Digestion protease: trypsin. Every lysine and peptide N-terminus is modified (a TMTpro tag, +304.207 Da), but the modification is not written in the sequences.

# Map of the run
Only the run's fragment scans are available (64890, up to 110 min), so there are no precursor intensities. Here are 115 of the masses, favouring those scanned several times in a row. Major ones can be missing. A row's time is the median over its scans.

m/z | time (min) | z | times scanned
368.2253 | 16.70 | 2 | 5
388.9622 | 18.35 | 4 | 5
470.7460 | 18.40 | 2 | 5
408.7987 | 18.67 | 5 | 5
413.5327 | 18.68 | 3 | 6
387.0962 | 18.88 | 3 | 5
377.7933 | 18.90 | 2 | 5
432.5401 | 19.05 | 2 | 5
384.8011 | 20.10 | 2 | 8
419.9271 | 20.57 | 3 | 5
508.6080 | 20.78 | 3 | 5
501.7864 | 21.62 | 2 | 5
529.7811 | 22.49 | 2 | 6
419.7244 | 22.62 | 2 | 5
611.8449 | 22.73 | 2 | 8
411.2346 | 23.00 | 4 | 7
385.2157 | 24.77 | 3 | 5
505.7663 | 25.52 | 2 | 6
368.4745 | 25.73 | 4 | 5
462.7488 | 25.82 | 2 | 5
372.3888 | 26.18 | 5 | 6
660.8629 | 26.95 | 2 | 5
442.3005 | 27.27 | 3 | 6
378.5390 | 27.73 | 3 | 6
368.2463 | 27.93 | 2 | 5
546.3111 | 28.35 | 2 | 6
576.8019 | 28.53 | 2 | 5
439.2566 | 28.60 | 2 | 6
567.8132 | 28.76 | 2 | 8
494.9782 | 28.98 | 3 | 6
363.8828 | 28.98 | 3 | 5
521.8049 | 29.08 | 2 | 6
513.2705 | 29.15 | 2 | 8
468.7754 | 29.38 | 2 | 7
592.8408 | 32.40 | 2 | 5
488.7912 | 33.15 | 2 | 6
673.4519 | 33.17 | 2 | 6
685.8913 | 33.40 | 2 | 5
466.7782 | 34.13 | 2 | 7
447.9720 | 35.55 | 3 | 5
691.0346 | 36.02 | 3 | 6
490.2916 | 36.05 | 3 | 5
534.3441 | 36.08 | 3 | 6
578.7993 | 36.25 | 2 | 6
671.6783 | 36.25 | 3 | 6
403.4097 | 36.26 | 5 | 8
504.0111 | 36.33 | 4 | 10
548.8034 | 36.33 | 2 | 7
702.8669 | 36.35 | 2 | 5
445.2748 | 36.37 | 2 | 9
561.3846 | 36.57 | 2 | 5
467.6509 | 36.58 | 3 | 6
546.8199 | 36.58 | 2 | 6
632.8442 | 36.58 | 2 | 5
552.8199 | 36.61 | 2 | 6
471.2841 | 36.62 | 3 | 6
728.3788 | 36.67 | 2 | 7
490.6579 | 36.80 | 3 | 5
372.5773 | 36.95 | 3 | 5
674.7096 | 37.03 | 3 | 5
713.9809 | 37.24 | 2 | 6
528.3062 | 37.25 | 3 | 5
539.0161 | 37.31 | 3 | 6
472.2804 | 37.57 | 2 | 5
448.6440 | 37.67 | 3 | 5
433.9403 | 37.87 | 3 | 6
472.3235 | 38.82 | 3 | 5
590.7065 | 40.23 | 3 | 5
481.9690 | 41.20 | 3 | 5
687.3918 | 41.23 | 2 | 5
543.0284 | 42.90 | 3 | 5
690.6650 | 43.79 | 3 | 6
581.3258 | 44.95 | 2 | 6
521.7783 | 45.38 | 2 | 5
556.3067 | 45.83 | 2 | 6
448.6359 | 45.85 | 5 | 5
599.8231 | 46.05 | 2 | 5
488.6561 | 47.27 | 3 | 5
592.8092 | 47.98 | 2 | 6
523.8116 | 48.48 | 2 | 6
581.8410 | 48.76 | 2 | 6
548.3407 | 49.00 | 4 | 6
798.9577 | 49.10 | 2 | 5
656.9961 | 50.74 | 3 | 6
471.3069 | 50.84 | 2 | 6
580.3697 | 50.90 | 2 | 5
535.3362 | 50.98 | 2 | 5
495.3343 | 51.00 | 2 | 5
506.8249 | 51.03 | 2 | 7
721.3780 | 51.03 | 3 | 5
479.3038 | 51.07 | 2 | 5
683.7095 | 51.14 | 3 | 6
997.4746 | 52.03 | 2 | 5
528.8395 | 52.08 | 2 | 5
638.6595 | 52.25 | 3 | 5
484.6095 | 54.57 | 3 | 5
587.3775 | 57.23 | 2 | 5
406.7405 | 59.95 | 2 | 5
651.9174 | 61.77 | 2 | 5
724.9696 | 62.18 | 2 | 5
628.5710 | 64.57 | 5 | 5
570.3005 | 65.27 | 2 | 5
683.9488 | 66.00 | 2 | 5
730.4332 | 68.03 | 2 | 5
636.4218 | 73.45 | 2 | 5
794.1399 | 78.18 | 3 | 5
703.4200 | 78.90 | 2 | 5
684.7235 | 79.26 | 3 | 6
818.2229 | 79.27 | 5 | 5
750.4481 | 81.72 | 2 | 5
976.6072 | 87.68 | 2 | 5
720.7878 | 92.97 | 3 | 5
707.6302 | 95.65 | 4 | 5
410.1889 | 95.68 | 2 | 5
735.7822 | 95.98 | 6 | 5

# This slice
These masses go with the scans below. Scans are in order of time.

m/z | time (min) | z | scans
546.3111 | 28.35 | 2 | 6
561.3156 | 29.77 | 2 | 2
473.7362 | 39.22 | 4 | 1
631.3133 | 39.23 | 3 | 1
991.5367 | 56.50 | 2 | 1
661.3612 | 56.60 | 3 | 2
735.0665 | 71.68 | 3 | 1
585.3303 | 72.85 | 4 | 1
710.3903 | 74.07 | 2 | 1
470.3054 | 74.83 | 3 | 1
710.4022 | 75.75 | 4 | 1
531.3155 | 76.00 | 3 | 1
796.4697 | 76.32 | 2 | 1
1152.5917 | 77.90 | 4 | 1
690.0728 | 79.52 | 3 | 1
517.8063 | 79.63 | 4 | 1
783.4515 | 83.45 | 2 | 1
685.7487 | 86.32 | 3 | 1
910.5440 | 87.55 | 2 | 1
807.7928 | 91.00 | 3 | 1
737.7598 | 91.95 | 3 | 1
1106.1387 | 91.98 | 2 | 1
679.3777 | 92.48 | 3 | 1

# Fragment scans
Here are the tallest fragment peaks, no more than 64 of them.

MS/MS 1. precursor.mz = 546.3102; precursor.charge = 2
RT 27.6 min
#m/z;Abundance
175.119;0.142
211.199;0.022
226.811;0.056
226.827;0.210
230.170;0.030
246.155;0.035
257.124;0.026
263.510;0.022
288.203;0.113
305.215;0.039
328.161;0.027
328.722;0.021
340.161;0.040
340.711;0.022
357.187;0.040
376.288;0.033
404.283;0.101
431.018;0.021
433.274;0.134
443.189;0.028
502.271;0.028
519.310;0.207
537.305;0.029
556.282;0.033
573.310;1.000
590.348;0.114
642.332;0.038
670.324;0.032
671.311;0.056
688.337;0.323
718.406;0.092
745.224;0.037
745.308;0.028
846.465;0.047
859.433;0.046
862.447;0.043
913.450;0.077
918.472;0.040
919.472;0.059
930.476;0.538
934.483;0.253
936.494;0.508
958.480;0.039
Fragment assignments:
- 175.119: y1
- 246.155: y2
- 257.124: internal QQ
- 305.215: whole tag
- 328.161: internal AQQ
- 357.187: y3-NH3
- 376.288: a1
- 404.283: b1
- 443.189: internal N[Deamidated]AQQ
- 502.271: y4
- 519.310: b2
- 537.305: p-H2O^2+
- 556.282: y5-NH3
- 573.310: y5
- 590.348: b3
- 671.311: y6-NH3
- 688.337: y6
- 718.406: b4
- 846.465: b5
Candidates:
#1 VN[Deamidated]AQQAR, probability 99%

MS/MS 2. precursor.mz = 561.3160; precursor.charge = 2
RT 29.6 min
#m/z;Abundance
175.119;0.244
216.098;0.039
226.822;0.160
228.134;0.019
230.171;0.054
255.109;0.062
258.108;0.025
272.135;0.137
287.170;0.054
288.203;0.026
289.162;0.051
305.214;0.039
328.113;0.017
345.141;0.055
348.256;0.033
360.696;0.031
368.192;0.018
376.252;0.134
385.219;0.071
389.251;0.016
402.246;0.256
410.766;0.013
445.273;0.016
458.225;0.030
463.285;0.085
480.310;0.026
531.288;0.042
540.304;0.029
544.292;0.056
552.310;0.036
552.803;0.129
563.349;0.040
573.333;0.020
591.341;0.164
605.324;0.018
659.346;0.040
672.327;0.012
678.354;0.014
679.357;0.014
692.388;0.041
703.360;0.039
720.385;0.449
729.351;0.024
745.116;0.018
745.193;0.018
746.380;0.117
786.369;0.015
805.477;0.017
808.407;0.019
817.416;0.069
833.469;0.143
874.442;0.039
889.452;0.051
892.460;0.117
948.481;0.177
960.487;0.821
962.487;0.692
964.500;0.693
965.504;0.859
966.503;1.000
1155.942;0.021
Fragment assignments:
- 175.119: y1
- 272.135: y2-NH3
- 289.162: y2
- 305.214: whole tag
- 345.141: internal SQE
- 348.256: a1
- 376.252: b1
- 385.219: y3-NH3
- 402.246: y3
- 445.273: b2-H2O
- 458.225: internal SQEL
- 463.285: b2
- 531.288: y4
- 552.310: p-H2O^2+
- 552.803: p-NH3^2+
- 563.349: a3
- 573.333: b3-H2O
- 591.341: b3
- 659.346: y5
- 692.388: a4
- 703.360: b4-NH3
- 720.385: b4
- 729.351: y6-NH3
- 746.380: y6
- 805.477: a5
- 833.469: b5
Candidates:
#1 ASQELNR, probability 99%

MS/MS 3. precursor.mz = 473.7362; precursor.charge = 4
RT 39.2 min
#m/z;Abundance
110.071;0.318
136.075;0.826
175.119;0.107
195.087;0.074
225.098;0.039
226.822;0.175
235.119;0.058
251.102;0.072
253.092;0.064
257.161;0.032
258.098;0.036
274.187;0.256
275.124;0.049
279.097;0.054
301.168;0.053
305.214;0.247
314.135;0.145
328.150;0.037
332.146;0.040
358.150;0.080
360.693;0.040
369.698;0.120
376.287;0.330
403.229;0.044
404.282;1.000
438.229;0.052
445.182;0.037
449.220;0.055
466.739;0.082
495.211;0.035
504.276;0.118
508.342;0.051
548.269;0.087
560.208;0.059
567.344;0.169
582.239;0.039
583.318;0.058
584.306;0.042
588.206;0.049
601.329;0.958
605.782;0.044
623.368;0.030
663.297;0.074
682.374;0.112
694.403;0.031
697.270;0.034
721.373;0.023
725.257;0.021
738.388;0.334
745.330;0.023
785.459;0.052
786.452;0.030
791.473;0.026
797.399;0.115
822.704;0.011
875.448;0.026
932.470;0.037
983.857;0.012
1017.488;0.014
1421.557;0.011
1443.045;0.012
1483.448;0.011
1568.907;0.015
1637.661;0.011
Fragment assignments:
- 110.071: imm. H
- 136.075: imm. Y
- 175.119: y1
- 195.087: internal GH
- 235.119: internal HP
- 251.102: internal YD-CO
- 257.161: y2-NH3
- 274.187: y2
- 275.124: internal HH
- 279.097: internal YD
- 301.168: y5^2+
- 305.214: whole tag
- 328.150: internal PTE
- 332.146: internal GHH
- 358.150: internal YGH
- 360.693: y6-H2O^2+
- 369.698: y6^2+
- 376.287: a1
- 403.229: y3
- 404.282: b1
- 438.229: y7^2+
- 466.739: y8^2+
- 495.211: internal YGHH
- 504.276: y4
- 548.269: y9^2+
- 567.344: b2
- 583.318: y5-H2O
- 584.306: y5-NH3
- 601.329: y5
- 605.782: y10^2+
- 663.297: y11^2+
- 682.374: b3
- 738.388: y6
- 797.399: b4
- 875.448: y7
- 932.470: y8
- 1017.488: b6
Candidates:
#1 VYDDYGHHPTEVR, probability 99%

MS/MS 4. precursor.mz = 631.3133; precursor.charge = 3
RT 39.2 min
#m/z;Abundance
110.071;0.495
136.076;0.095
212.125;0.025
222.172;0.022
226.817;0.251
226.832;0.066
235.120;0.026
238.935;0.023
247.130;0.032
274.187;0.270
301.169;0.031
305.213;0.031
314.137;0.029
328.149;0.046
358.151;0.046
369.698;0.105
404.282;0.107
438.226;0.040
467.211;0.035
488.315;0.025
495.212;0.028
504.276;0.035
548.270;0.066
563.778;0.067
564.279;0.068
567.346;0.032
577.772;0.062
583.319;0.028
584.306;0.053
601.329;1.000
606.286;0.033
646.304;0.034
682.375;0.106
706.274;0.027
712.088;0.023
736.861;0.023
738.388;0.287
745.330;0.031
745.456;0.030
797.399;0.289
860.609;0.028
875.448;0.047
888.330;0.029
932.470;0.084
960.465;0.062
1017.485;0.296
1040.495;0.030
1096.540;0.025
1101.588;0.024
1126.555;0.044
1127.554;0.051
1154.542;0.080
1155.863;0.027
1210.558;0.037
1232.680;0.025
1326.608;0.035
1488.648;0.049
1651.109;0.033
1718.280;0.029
Same neutral mass as scan 3, at another charge and at about the same time. Recurring here: scan 3's y5, y5^2+, y6, y6^2+, y7, y7^2+, y8 and y9^2+.
Fragment assignments:
- 110.071: imm. H
- 136.076: imm. Y
- 235.120: internal HP
- 274.187: y2
- 301.169: y5^2+
- 305.213: whole tag
- 328.149: internal PTE
- 358.151: internal YGH
- 369.698: y6^2+
- 404.282: b1
- 438.226: y7^2+
- 495.212: internal YGHH
- 504.276: y4
- 548.270: y9^2+
- 567.346: b2
- 577.772: b7^2+
- 583.319: y5-H2O
- 584.306: y5-NH3
- 601.329: y5
- 646.304: b8^2+
- 682.375: b3
- 738.388: y6
- 797.399: b4
- 875.448: y7
- 932.470: y8
- 960.465: b5
- 1017.485: b6
- 1126.555: a7
- 1127.554: a7 iso1
- 1154.542: b7
- 1210.558: y10
- 1488.648: y12
Candidates:
#1 VYDDYGHHPTEVR, probability 99%

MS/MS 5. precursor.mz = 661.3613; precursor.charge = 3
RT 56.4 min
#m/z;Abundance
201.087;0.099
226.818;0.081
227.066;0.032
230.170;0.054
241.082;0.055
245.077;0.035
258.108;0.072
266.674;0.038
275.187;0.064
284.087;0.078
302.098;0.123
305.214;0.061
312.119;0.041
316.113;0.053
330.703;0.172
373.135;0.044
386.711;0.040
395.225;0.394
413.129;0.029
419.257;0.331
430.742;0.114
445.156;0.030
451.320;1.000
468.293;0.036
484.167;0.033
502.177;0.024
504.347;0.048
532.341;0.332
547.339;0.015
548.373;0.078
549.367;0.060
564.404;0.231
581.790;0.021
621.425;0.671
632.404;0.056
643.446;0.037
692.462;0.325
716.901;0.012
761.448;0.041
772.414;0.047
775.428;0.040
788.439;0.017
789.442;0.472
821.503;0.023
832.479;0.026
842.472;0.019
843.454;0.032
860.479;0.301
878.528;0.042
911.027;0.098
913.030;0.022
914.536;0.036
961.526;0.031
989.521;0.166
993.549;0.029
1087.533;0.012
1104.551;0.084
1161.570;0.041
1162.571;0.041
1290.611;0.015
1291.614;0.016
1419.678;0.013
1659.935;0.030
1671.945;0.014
Fragment assignments:
- 201.087: internal EA
- 227.066: internal ED-H2O
- 245.077: internal ED
- 258.108: internal QE
- 284.087: internal EDG-H2O
- 302.098: internal EDG
- 305.214: whole tag
- 316.113: internal AED
- 373.135: internal AEDG
- 419.257: b1
- 445.156: internal EAED
- 451.320: y1
- 504.347: a2
- 532.341: b2
- 564.404: y2
- 621.425: y3
- 632.404: a3
- 692.462: y4
- 761.448: a4
- 772.414: b4-NH3
- 789.442: b4
- 821.503: y5
- 832.479: a5
- 842.472: b5-H2O
- 843.454: b5-NH3
- 860.479: b5
- 878.528: y6
- 961.526: a6
- 989.521: b6
- 993.549: y7
- 1104.551: b7
- 1161.570: b8
- 1162.571: b8 iso1
- 1290.611: b9
- 1291.614: b9 iso1
Candidates:
#1 NLQEAEDGEAGLK, probability 99%

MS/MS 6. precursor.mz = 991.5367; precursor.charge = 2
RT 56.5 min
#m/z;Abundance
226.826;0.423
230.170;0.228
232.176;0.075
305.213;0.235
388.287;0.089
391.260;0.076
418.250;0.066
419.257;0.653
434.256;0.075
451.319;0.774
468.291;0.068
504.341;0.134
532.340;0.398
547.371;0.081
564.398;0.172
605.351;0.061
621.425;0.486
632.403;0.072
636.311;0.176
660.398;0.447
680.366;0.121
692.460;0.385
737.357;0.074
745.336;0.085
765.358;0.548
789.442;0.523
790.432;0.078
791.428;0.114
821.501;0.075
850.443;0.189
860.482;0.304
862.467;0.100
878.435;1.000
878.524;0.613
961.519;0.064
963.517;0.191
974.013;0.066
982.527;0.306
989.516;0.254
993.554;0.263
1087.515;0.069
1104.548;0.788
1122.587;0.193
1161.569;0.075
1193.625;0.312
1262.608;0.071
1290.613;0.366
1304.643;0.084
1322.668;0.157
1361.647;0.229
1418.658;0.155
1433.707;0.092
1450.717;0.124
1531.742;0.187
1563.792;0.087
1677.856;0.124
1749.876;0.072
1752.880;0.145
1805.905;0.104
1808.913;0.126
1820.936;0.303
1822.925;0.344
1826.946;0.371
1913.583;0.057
The same neutral mass as scan 5, in a different charge state and at about the same time. Shared peaks include that scan's b9, y1, y2, y3, y4, y5, y6 and y7.
Fragment assignments:
- 305.213: whole tag
- 391.260: a1
- 419.257: b1
- 451.319: y1
- 504.341: a2
- 532.340: b2
- 547.371: y2-NH3
- 564.398: y2
- 621.425: y3
- 632.403: a3
- 660.398: b3
- 692.460: y4
- 789.442: b4
- 821.501: y5
- 860.482: b5
- 878.524: y6
- 961.519: a6
- 982.527: p-H2O^2+
- 989.516: b6
- 993.554: y7
- 1087.515: b7-NH3
- 1104.548: b7
- 1122.587: y8
- 1161.569: b8
- 1193.625: y9
- 1262.608: a9
- 1290.613: b9
- 1304.643: y10-H2O
- 1322.668: y10
- 1361.647: b10
- 1418.658: b11
- 1433.707: y11-NH3
- 1450.717: y11
- 1531.742: b12
- 1563.792: y12
Candidates:
#1 NLQEAEDGEAGLK, probability 99%

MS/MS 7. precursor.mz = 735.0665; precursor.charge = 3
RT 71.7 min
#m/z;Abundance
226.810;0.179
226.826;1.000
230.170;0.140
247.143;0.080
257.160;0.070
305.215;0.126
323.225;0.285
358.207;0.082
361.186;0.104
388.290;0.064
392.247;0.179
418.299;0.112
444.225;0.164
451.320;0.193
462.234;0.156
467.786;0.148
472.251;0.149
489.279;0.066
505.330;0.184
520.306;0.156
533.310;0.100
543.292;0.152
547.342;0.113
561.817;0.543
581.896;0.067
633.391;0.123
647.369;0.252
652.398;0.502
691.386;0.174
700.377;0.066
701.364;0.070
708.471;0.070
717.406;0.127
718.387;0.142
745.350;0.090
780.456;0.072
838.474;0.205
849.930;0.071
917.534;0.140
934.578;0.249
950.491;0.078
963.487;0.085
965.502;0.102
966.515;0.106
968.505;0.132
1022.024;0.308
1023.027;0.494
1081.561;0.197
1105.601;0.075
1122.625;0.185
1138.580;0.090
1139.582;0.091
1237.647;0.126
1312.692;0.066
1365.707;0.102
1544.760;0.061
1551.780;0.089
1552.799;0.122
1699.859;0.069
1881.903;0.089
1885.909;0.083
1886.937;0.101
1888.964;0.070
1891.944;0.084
Fragment assignments:
- 305.215: whole tag
- 392.247: b1
- 467.786: y5^2+
- 505.330: b2
- 533.310: y6^2+
- 561.817: y7^2+
- 652.398: b3
- 708.471: y3
- 838.474: b4
- 849.930: y11^2+
- 917.534: y5-NH3
- 1081.561: b6
- 1105.601: y7-NH3
- 1122.625: y7
- 1138.580: b7
- 1139.582: b7 iso1
- 1237.647: y8
- 1365.707: y9
- 1551.780: y10
Candidates:
#1 SLFWQDGMPETKR, probability 99%

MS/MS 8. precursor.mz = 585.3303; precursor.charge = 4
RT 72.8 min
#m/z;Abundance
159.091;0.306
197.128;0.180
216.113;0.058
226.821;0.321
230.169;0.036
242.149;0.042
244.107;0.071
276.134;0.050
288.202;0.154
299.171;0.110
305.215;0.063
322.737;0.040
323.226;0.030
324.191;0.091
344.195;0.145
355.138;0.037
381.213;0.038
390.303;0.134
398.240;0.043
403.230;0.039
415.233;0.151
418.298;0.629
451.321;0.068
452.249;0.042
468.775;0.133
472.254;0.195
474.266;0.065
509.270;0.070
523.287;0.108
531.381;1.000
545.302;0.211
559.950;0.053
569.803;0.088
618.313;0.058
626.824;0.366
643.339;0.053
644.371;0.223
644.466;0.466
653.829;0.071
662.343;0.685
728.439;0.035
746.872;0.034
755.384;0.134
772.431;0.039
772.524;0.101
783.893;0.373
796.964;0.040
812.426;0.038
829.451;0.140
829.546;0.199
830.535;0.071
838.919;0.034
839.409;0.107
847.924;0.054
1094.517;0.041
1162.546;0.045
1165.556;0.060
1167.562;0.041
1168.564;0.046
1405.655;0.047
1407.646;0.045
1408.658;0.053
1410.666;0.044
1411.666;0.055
Fragment assignments:
- 159.091: imm. W
- 216.113: internal GW-CO
- 226.821: y3^3+
- 242.149: internal LQ
- 244.107: internal GW
- 299.171: internal LQG
- 305.215: whole tag
- 390.303: a1
- 418.298: b1
- 468.775: y5^2+
- 531.381: b2
- 569.803: y7^2+
- 618.313: y8-NH3^2+
- 626.824: y8^2+
- 644.466: b3
- 653.829: y9-NH3^2+
- 662.343: y9^2+
- 746.872: y10-NH3^2+
- 755.384: y10^2+
- 772.524: b4
- 783.893: y11^2+
- 829.546: b5
- 838.919: y12-H2O^2+
- 839.409: y12-NH3^2+
- 847.924: y12^2+
Candidates:
#1 IILQGWANSDEEAKR, probability 99%

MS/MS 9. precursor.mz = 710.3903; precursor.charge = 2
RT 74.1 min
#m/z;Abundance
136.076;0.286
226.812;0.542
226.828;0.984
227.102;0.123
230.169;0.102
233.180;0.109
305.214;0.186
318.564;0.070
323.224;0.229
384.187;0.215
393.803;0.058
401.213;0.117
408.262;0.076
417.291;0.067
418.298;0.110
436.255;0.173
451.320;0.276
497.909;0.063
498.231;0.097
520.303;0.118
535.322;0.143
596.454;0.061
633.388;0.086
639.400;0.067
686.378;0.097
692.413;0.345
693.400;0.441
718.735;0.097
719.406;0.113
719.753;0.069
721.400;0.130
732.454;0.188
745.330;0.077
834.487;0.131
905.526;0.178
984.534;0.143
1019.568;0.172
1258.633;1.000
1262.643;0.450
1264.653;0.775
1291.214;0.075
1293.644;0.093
Fragment assignments:
- 305.214: whole tag
- 384.187: y3-NH3
- 401.213: y3
- 408.262: a1
- 436.255: b1
- 498.231: y4-NH3
- 535.322: b2
- 693.400: a3
- 721.400: b3
- 834.487: b4
- 905.526: b5
- 984.534: y8
- 1019.568: b6
Candidates:
#1 MVWLANPER, probability 99%

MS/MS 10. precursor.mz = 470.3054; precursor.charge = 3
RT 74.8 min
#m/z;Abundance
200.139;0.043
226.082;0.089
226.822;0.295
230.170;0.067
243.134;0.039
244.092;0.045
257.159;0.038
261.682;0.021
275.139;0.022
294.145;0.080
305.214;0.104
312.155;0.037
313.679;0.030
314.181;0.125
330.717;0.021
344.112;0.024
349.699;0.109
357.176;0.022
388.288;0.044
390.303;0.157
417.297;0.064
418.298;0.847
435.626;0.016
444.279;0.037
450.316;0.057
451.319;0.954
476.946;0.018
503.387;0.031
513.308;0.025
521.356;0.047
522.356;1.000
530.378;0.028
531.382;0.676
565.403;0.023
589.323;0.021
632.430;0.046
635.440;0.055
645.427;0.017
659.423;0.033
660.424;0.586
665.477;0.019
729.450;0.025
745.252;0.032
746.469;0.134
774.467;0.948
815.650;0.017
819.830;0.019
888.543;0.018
Fragment assignments:
- 226.082: internal EN-H2O
- 243.134: internal LE
- 244.092: internal EN
- 261.682: y2^2+
- 305.214: whole tag
- 357.176: internal LEN
- 390.303: a1
- 418.298: b1
- 451.319: y1
- 503.387: a2
- 522.356: y2
- 531.382: b2
- 632.430: a3
- 635.440: y3
- 660.424: b3
- 746.469: a4
- 774.467: b4
Candidates:
#1 ILENLAK, probability 98%

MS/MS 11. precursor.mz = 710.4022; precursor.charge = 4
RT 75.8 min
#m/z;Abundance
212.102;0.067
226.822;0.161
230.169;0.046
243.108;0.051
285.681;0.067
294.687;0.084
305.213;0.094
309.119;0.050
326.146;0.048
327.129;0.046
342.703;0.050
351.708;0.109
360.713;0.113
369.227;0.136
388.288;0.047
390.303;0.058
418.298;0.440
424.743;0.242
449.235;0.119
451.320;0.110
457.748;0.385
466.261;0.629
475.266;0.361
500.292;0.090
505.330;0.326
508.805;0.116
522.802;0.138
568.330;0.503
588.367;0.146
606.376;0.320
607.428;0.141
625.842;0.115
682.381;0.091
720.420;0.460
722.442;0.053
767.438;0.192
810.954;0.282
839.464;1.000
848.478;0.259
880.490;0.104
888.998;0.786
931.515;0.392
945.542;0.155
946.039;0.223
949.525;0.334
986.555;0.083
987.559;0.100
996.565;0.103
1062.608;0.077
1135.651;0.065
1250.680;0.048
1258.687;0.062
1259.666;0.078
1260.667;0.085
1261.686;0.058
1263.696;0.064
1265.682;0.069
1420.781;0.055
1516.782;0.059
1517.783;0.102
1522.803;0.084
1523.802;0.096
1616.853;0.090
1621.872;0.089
Fragment assignments:
- 243.108: internal NQ
- 305.213: whole tag
- 390.303: a1
- 418.298: b1
- 451.320: y1
- 505.330: b2
- 568.330: y6^2+
- 588.367: b3-H2O
- 606.376: b3
- 625.842: y7^2+
- 682.381: y8^2+
- 720.420: b4
- 722.442: y3
- 767.438: y10^2+
- 810.954: y11^2+
- 839.464: y12^2+
- 848.478: b5
- 880.490: y13-NH3^2+
- 888.998: y13^2+
- 931.515: b6-H2O
- 945.542: y14^2+
- 946.039: y14^2+ iso1
- 949.525: b6
- 987.559: y15-NH3^2+
- 1062.608: b7
- 1135.651: y6
- 1250.680: y7
- 1420.781: y9
Candidates:
#1 ISTNQTIVGSLGLDYHLDRK, probability 99%

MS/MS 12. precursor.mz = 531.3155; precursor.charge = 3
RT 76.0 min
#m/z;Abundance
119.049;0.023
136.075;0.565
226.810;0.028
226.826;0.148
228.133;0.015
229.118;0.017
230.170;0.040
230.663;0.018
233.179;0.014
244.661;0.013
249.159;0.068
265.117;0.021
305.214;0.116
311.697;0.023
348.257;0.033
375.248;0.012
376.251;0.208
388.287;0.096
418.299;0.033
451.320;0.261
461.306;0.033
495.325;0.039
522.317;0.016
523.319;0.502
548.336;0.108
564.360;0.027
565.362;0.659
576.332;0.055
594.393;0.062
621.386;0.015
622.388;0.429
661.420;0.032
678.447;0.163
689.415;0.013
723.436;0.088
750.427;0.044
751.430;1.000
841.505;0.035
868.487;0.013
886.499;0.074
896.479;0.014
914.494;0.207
Fragment assignments:
- 136.075: imm. Y
- 228.133: internal LN
- 229.118: internal VE
- 305.214: whole tag
- 348.257: a1
- 376.251: b1
- 451.320: y1
- 495.325: a2
- 523.319: b2
- 548.336: y2-NH3
- 565.362: y2
- 594.393: a3
- 622.388: b3
- 661.420: y3-NH3
- 678.447: y3
- 723.436: a4
- 751.430: b4
- 841.505: y4
- 886.499: a5
- 896.479: b5-H2O
- 914.494: b5
Candidates:
#1 AFVEYLNK, probability 99%

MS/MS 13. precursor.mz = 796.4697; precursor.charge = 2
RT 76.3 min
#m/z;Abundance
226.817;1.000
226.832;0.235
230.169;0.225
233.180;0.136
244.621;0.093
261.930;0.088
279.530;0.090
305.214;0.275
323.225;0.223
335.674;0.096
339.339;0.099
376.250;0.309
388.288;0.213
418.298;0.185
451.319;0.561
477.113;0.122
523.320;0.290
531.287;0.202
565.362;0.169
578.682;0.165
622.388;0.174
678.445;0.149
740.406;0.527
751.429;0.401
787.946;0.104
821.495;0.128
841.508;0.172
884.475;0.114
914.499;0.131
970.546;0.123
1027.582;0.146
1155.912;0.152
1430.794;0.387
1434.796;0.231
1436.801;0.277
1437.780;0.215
The same neutral mass as scan 12, in a different charge state and at about the same time. Recurring here: that scan's b2, b3, b4, b5, y1, y2, y3 and y4.
Fragment assignments:
- 305.214: whole tag
- 376.250: b1
- 451.319: y1
- 523.320: b2
- 565.362: y2
- 622.388: b3
- 678.445: y3
- 751.429: b4
- 841.508: y4
- 914.499: b5
- 970.546: y5
- 1027.582: b6
Candidates:
#1 AFVEYLNK, probability 99%

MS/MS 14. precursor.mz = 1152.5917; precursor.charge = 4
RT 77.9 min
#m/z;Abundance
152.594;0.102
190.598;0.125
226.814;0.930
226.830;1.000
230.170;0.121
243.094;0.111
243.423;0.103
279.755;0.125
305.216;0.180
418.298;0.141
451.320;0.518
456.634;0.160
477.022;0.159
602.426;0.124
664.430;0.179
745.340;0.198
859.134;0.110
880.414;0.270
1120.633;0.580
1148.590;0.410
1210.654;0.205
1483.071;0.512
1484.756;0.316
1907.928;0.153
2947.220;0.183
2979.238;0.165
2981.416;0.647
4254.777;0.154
Fragment assignments: none made
Candidates: no confident match

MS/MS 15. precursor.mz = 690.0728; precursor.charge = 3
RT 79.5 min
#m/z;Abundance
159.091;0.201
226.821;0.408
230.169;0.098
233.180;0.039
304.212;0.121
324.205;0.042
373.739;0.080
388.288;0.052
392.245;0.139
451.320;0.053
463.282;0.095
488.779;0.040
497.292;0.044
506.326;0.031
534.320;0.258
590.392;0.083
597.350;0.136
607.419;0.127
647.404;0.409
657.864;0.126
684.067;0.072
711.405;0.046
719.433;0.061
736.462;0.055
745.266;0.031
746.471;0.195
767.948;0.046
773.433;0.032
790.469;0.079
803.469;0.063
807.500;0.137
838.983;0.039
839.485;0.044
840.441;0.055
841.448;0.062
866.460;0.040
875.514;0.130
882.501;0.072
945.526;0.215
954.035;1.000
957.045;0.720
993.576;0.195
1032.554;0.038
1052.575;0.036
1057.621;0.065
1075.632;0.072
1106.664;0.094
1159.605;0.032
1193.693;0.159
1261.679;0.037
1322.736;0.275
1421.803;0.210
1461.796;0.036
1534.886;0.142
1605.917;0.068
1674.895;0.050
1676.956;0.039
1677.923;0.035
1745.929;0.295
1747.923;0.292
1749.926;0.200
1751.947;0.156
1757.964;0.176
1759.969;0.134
Fragment assignments:
- 159.091: imm. W
- 304.212: y2^2+
- 392.245: b1
- 463.282: b2
- 488.779: y5-NH3^2+
- 497.292: y5^2+
- 506.326: a3
- 534.320: b3
- 590.392: y2-NH3
- 597.350: y7^2+
- 607.419: y2
- 647.404: b4
- 684.067: p-H2O^3+
- 711.405: y9^2+
- 719.433: y3-NH3
- 736.462: y3
- 746.471: b5
- 767.948: y10^2+
- 790.469: y4-NH3
- 803.469: y11^2+
- 807.500: y4
- 838.983: y12^2+
- 839.485: y12^2+ iso1
- 875.514: b6
- 993.576: y5
- 1057.621: b8-H2O
- 1075.632: b8
- 1106.664: y6
- 1193.693: y7
- 1322.736: y8
- 1421.803: y9
- 1461.796: b11
- 1534.886: y10
- 1605.917: y11
- 1676.956: y12
Candidates:
#1 SAALVESLWAEKR, probability 99%

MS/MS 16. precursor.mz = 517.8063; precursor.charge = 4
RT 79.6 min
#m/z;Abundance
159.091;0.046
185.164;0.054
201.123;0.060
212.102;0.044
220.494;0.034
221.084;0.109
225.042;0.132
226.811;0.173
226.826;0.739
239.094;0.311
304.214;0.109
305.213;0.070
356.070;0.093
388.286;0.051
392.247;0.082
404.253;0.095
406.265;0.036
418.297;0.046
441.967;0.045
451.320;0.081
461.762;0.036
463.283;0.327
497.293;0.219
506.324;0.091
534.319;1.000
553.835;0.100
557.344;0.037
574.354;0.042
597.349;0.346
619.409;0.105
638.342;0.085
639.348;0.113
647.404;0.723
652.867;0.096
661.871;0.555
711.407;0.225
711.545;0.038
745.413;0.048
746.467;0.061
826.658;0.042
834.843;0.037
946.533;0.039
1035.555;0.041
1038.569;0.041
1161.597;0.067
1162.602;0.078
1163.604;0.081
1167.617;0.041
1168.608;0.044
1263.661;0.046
The same neutral mass as scan 15, at another charge and at about the same time. Shared peaks include scan 15's b2, b3, b4, b5, y2^2+, y5^2+, y7^2+ and y9^2+.
Fragment assignments:
- 159.091: imm. W
- 201.123: internal SL
- 304.214: y2^2+
- 305.213: whole tag
- 392.247: b1
- 404.253: y4^2+
- 463.283: b2
- 497.293: y5^2+
- 506.324: a3
- 534.319: b3
- 553.835: y6^2+
- 597.349: y7^2+
- 619.409: a4
- 647.404: b4
- 652.867: y8-H2O^2+
- 661.871: y8^2+
- 711.407: y9^2+
- 746.467: b5
Candidates:
#1 SAALVESLWAEKR, probability 99%

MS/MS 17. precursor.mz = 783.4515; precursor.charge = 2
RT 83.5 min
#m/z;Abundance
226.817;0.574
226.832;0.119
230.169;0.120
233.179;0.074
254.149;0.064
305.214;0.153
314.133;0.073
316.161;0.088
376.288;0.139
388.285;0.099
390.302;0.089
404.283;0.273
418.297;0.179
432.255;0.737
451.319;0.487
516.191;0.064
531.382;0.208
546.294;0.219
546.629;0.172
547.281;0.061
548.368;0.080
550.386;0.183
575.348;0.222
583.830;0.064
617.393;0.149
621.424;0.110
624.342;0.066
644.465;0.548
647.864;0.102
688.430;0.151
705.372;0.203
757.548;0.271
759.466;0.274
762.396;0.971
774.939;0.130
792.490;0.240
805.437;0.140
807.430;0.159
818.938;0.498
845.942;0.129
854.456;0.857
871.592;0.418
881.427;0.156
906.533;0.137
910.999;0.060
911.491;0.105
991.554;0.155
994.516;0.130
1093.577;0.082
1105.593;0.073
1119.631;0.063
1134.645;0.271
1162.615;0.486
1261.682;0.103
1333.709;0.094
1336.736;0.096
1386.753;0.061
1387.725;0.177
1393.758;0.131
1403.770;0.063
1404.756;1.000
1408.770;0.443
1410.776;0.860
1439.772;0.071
Fragment assignments:
- 305.214: whole tag
- 316.161: y3-NH3
- 376.288: a1
- 404.283: b1
- 432.255: y4
- 547.281: y5
- 575.348: b3
- 688.430: b4
- 759.466: b5
- 774.939: p-NH3^2+
- 807.430: y7
- 906.533: b6
- 991.554: y9
- 1105.593: y10
- 1134.645: b8
- 1162.615: y11
Candidates:
#1 VGNLAFLDVTGR, probability 99%
Another precursor seems to contribute: ILLINPTDSDAVGNAVK (3+), giving y1 451.319, b2 531.382, y2 550.386, y3 621.424, b3 644.465, b4 757.548, y5 792.490, b5 871.592

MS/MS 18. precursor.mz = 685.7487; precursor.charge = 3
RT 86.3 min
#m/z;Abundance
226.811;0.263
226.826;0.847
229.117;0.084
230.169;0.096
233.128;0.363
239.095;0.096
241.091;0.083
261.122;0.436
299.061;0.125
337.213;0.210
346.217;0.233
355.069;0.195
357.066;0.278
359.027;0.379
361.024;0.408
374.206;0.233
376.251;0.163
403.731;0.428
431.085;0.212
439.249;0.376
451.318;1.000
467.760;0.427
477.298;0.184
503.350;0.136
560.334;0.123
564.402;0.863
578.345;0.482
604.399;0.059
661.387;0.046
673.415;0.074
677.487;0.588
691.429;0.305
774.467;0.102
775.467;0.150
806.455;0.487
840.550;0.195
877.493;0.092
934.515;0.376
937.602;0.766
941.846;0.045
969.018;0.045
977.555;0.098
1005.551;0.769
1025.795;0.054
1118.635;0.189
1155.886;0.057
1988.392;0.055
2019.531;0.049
Fragment assignments:
- 229.117: internal ID
- 233.128: internal PY-CO
- 261.122: internal PY
- 374.206: internal IPY
- 376.251: b1
- 451.318: y1
- 477.298: b2
- 560.334: b3-H2O
- 564.402: y2
- 578.345: b3
- 673.415: b4-H2O
- 677.487: y3
- 691.429: b4
- 806.455: b5
- 840.550: y4
- 877.493: b6
- 934.515: b7
- 937.602: y5
- 977.555: a8
- 1005.551: b8
- 1118.635: b9
Candidates:
#1 ATTIDAGAIPYLLK, probability 99%

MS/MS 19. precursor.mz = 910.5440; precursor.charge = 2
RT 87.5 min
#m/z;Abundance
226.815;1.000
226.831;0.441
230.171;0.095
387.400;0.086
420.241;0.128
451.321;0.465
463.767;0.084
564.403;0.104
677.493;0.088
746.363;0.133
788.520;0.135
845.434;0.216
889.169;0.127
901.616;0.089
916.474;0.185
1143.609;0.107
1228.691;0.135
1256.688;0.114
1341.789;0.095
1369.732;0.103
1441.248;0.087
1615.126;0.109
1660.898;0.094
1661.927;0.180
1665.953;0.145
Fragment assignments:
- 420.241: b1
- 451.321: y1
- 564.403: y2
- 677.493: y3
- 746.363: b3
- 845.434: b4
- 916.474: b5
- 1143.609: b7
- 1228.691: a8
- 1256.688: b8
Candidates:
#1 DYYVALNLLK, probability 99%

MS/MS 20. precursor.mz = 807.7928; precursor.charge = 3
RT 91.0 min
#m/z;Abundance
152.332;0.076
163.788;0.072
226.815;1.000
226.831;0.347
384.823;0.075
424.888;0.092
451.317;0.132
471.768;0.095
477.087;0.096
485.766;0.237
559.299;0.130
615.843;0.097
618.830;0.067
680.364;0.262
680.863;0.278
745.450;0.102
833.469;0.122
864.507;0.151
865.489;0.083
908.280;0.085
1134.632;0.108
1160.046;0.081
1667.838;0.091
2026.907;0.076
Fragment assignments:
- 451.317: y1
- 485.766: b6^2+
- 559.299: b7^2+
- 615.843: b8^2+
- 680.364: b9^2+
- 680.863: b9^2+ iso1
- 833.469: b5
- 864.507: y5
Candidates:
#1 QASLEHFLEVVADINK, probability 90%

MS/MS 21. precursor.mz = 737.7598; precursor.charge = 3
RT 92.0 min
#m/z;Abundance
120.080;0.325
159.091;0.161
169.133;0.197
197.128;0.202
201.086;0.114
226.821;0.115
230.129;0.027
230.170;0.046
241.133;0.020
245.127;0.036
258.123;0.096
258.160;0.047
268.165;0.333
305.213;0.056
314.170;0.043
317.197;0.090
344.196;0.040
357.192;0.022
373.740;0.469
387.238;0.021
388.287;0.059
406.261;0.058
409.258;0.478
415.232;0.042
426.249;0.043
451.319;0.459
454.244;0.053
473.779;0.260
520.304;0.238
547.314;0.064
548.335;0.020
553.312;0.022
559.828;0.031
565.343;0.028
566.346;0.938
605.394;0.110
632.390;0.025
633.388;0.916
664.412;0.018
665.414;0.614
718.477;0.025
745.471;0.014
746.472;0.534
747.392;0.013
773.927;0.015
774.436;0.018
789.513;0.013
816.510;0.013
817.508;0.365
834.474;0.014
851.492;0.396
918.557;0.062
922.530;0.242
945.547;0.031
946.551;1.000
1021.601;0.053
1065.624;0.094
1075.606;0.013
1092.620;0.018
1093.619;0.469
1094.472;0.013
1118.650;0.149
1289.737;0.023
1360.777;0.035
Fragment assignments:
- 120.080: imm. F
- 159.091: imm. W
- 169.133: internal PV-CO
- 197.128: internal PV
- 201.086: internal AE
- 230.129: internal AW-CO
- 245.127: internal FP
- 258.123: internal AW
- 268.165: internal PVA
- 305.213: whole tag
- 314.170: internal LAE
- 344.196: internal FPV
- 357.192: internal VAW
- 406.261: b1
- 415.232: internal FPVA
- 426.249: y4^2+
- 451.319: y1
- 454.244: internal PVAW
- 520.304: b2
- 548.335: y2-H2O
- 553.312: internal PVAWV
- 559.828: y7^2+
- 566.346: y2
- 605.394: a3
- 633.388: b3
- 665.414: y3
- 718.477: a4
- 746.472: b4
- 789.513: a5
- 817.508: b5
- 834.474: y4-NH3
- 851.492: y4
- 918.557: a6
- 922.530: y5
- 946.551: b6
- 1021.601: y6
- 1065.624: a7
- 1075.606: b7-H2O
- 1093.619: b7
- 1118.650: y7
- 1289.737: b9
- 1360.777: b10
Candidates:
#1 TNILAEFPVAWVDK, probability 99%

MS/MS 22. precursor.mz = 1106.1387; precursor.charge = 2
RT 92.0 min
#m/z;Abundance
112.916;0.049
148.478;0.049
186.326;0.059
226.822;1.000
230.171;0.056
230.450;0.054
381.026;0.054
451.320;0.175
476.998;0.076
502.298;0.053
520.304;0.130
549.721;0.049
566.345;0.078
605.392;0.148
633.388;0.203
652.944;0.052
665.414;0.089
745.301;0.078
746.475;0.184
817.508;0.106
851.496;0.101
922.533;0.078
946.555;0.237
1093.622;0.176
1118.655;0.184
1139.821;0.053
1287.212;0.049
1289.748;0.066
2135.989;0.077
Same neutral mass as scan 21, at another charge and at about the same time. Shared peaks include scan 21's b7, b9, y1, y2, y3, y4, y5 and y7.
Fragment assignments:
- 451.320: y1
- 502.298: b2-H2O
- 520.304: b2
- 566.345: y2
- 605.392: a3
- 633.388: b3
- 665.414: y3
- 746.475: b4
- 817.508: b5
- 851.496: y4
- 922.533: y5
- 946.555: b6
- 1093.622: b7
- 1118.655: y7
- 1289.748: b9
Candidates:
#1 TNILAEFPVAWVDK, probability 99%

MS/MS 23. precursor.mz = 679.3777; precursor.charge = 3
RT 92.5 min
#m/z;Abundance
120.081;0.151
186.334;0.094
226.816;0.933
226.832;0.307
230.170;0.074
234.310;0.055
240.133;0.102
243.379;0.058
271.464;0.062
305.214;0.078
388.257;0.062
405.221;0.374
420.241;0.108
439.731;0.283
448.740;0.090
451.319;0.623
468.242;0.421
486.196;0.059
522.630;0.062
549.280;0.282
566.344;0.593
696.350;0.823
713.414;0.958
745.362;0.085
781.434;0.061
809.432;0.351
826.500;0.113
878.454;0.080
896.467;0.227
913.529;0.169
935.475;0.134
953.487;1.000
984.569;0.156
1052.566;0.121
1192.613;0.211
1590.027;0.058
Fragment assignments:
- 120.081: imm. F
- 305.214: whole tag
- 420.241: b1
- 451.319: y1
- 549.280: b2
- 566.344: y2
- 696.350: b3
- 713.414: y3
- 781.434: a4
- 809.432: b4
- 826.500: y4
- 878.454: b5-H2O
- 896.467: b5
- 913.529: y5
- 935.475: b6-H2O
- 953.487: b6
- 984.569: y6
- 1052.566: b7
- 1192.613: b9-H2O
Candidates:
#1 DEFLSGVASLFDK, probability 99%

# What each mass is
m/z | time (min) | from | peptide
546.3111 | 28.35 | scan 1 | VN[Deamidated]AQQAR
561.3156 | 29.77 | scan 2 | ASQELNR
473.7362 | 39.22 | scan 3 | VYDDYGHHPTEVR
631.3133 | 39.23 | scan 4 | VYDDYGHHPTEVR
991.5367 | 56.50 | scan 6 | NLQEAEDGEAGLK
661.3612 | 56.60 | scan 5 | NLQEAEDGEAGLK
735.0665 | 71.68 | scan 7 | SLFWQDGMPETKR
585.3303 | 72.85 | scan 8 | IILQGWANSDEEAKR
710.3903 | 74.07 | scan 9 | MVWLANPER
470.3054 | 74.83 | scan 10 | ILENLAK
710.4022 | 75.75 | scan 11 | ISTNQTIVGSLGLDYHLDRK
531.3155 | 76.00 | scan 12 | AFVEYLNK
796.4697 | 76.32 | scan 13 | AFVEYLNK
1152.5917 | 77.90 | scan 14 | no label
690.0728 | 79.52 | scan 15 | SAALVESLWAEKR
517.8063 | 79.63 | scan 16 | SAALVESLWAEKR
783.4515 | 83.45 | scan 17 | VGNLAFLDVTGR
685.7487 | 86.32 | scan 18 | ATTIDAGAIPYLLK
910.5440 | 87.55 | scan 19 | DYYVALNLLK
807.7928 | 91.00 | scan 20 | QASLEHFLEVVADINK
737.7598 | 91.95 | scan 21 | TNILAEFPVAWVDK
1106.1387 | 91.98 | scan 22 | TNILAEFPVAWVDK
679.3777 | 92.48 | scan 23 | DEFLSGVASLFDK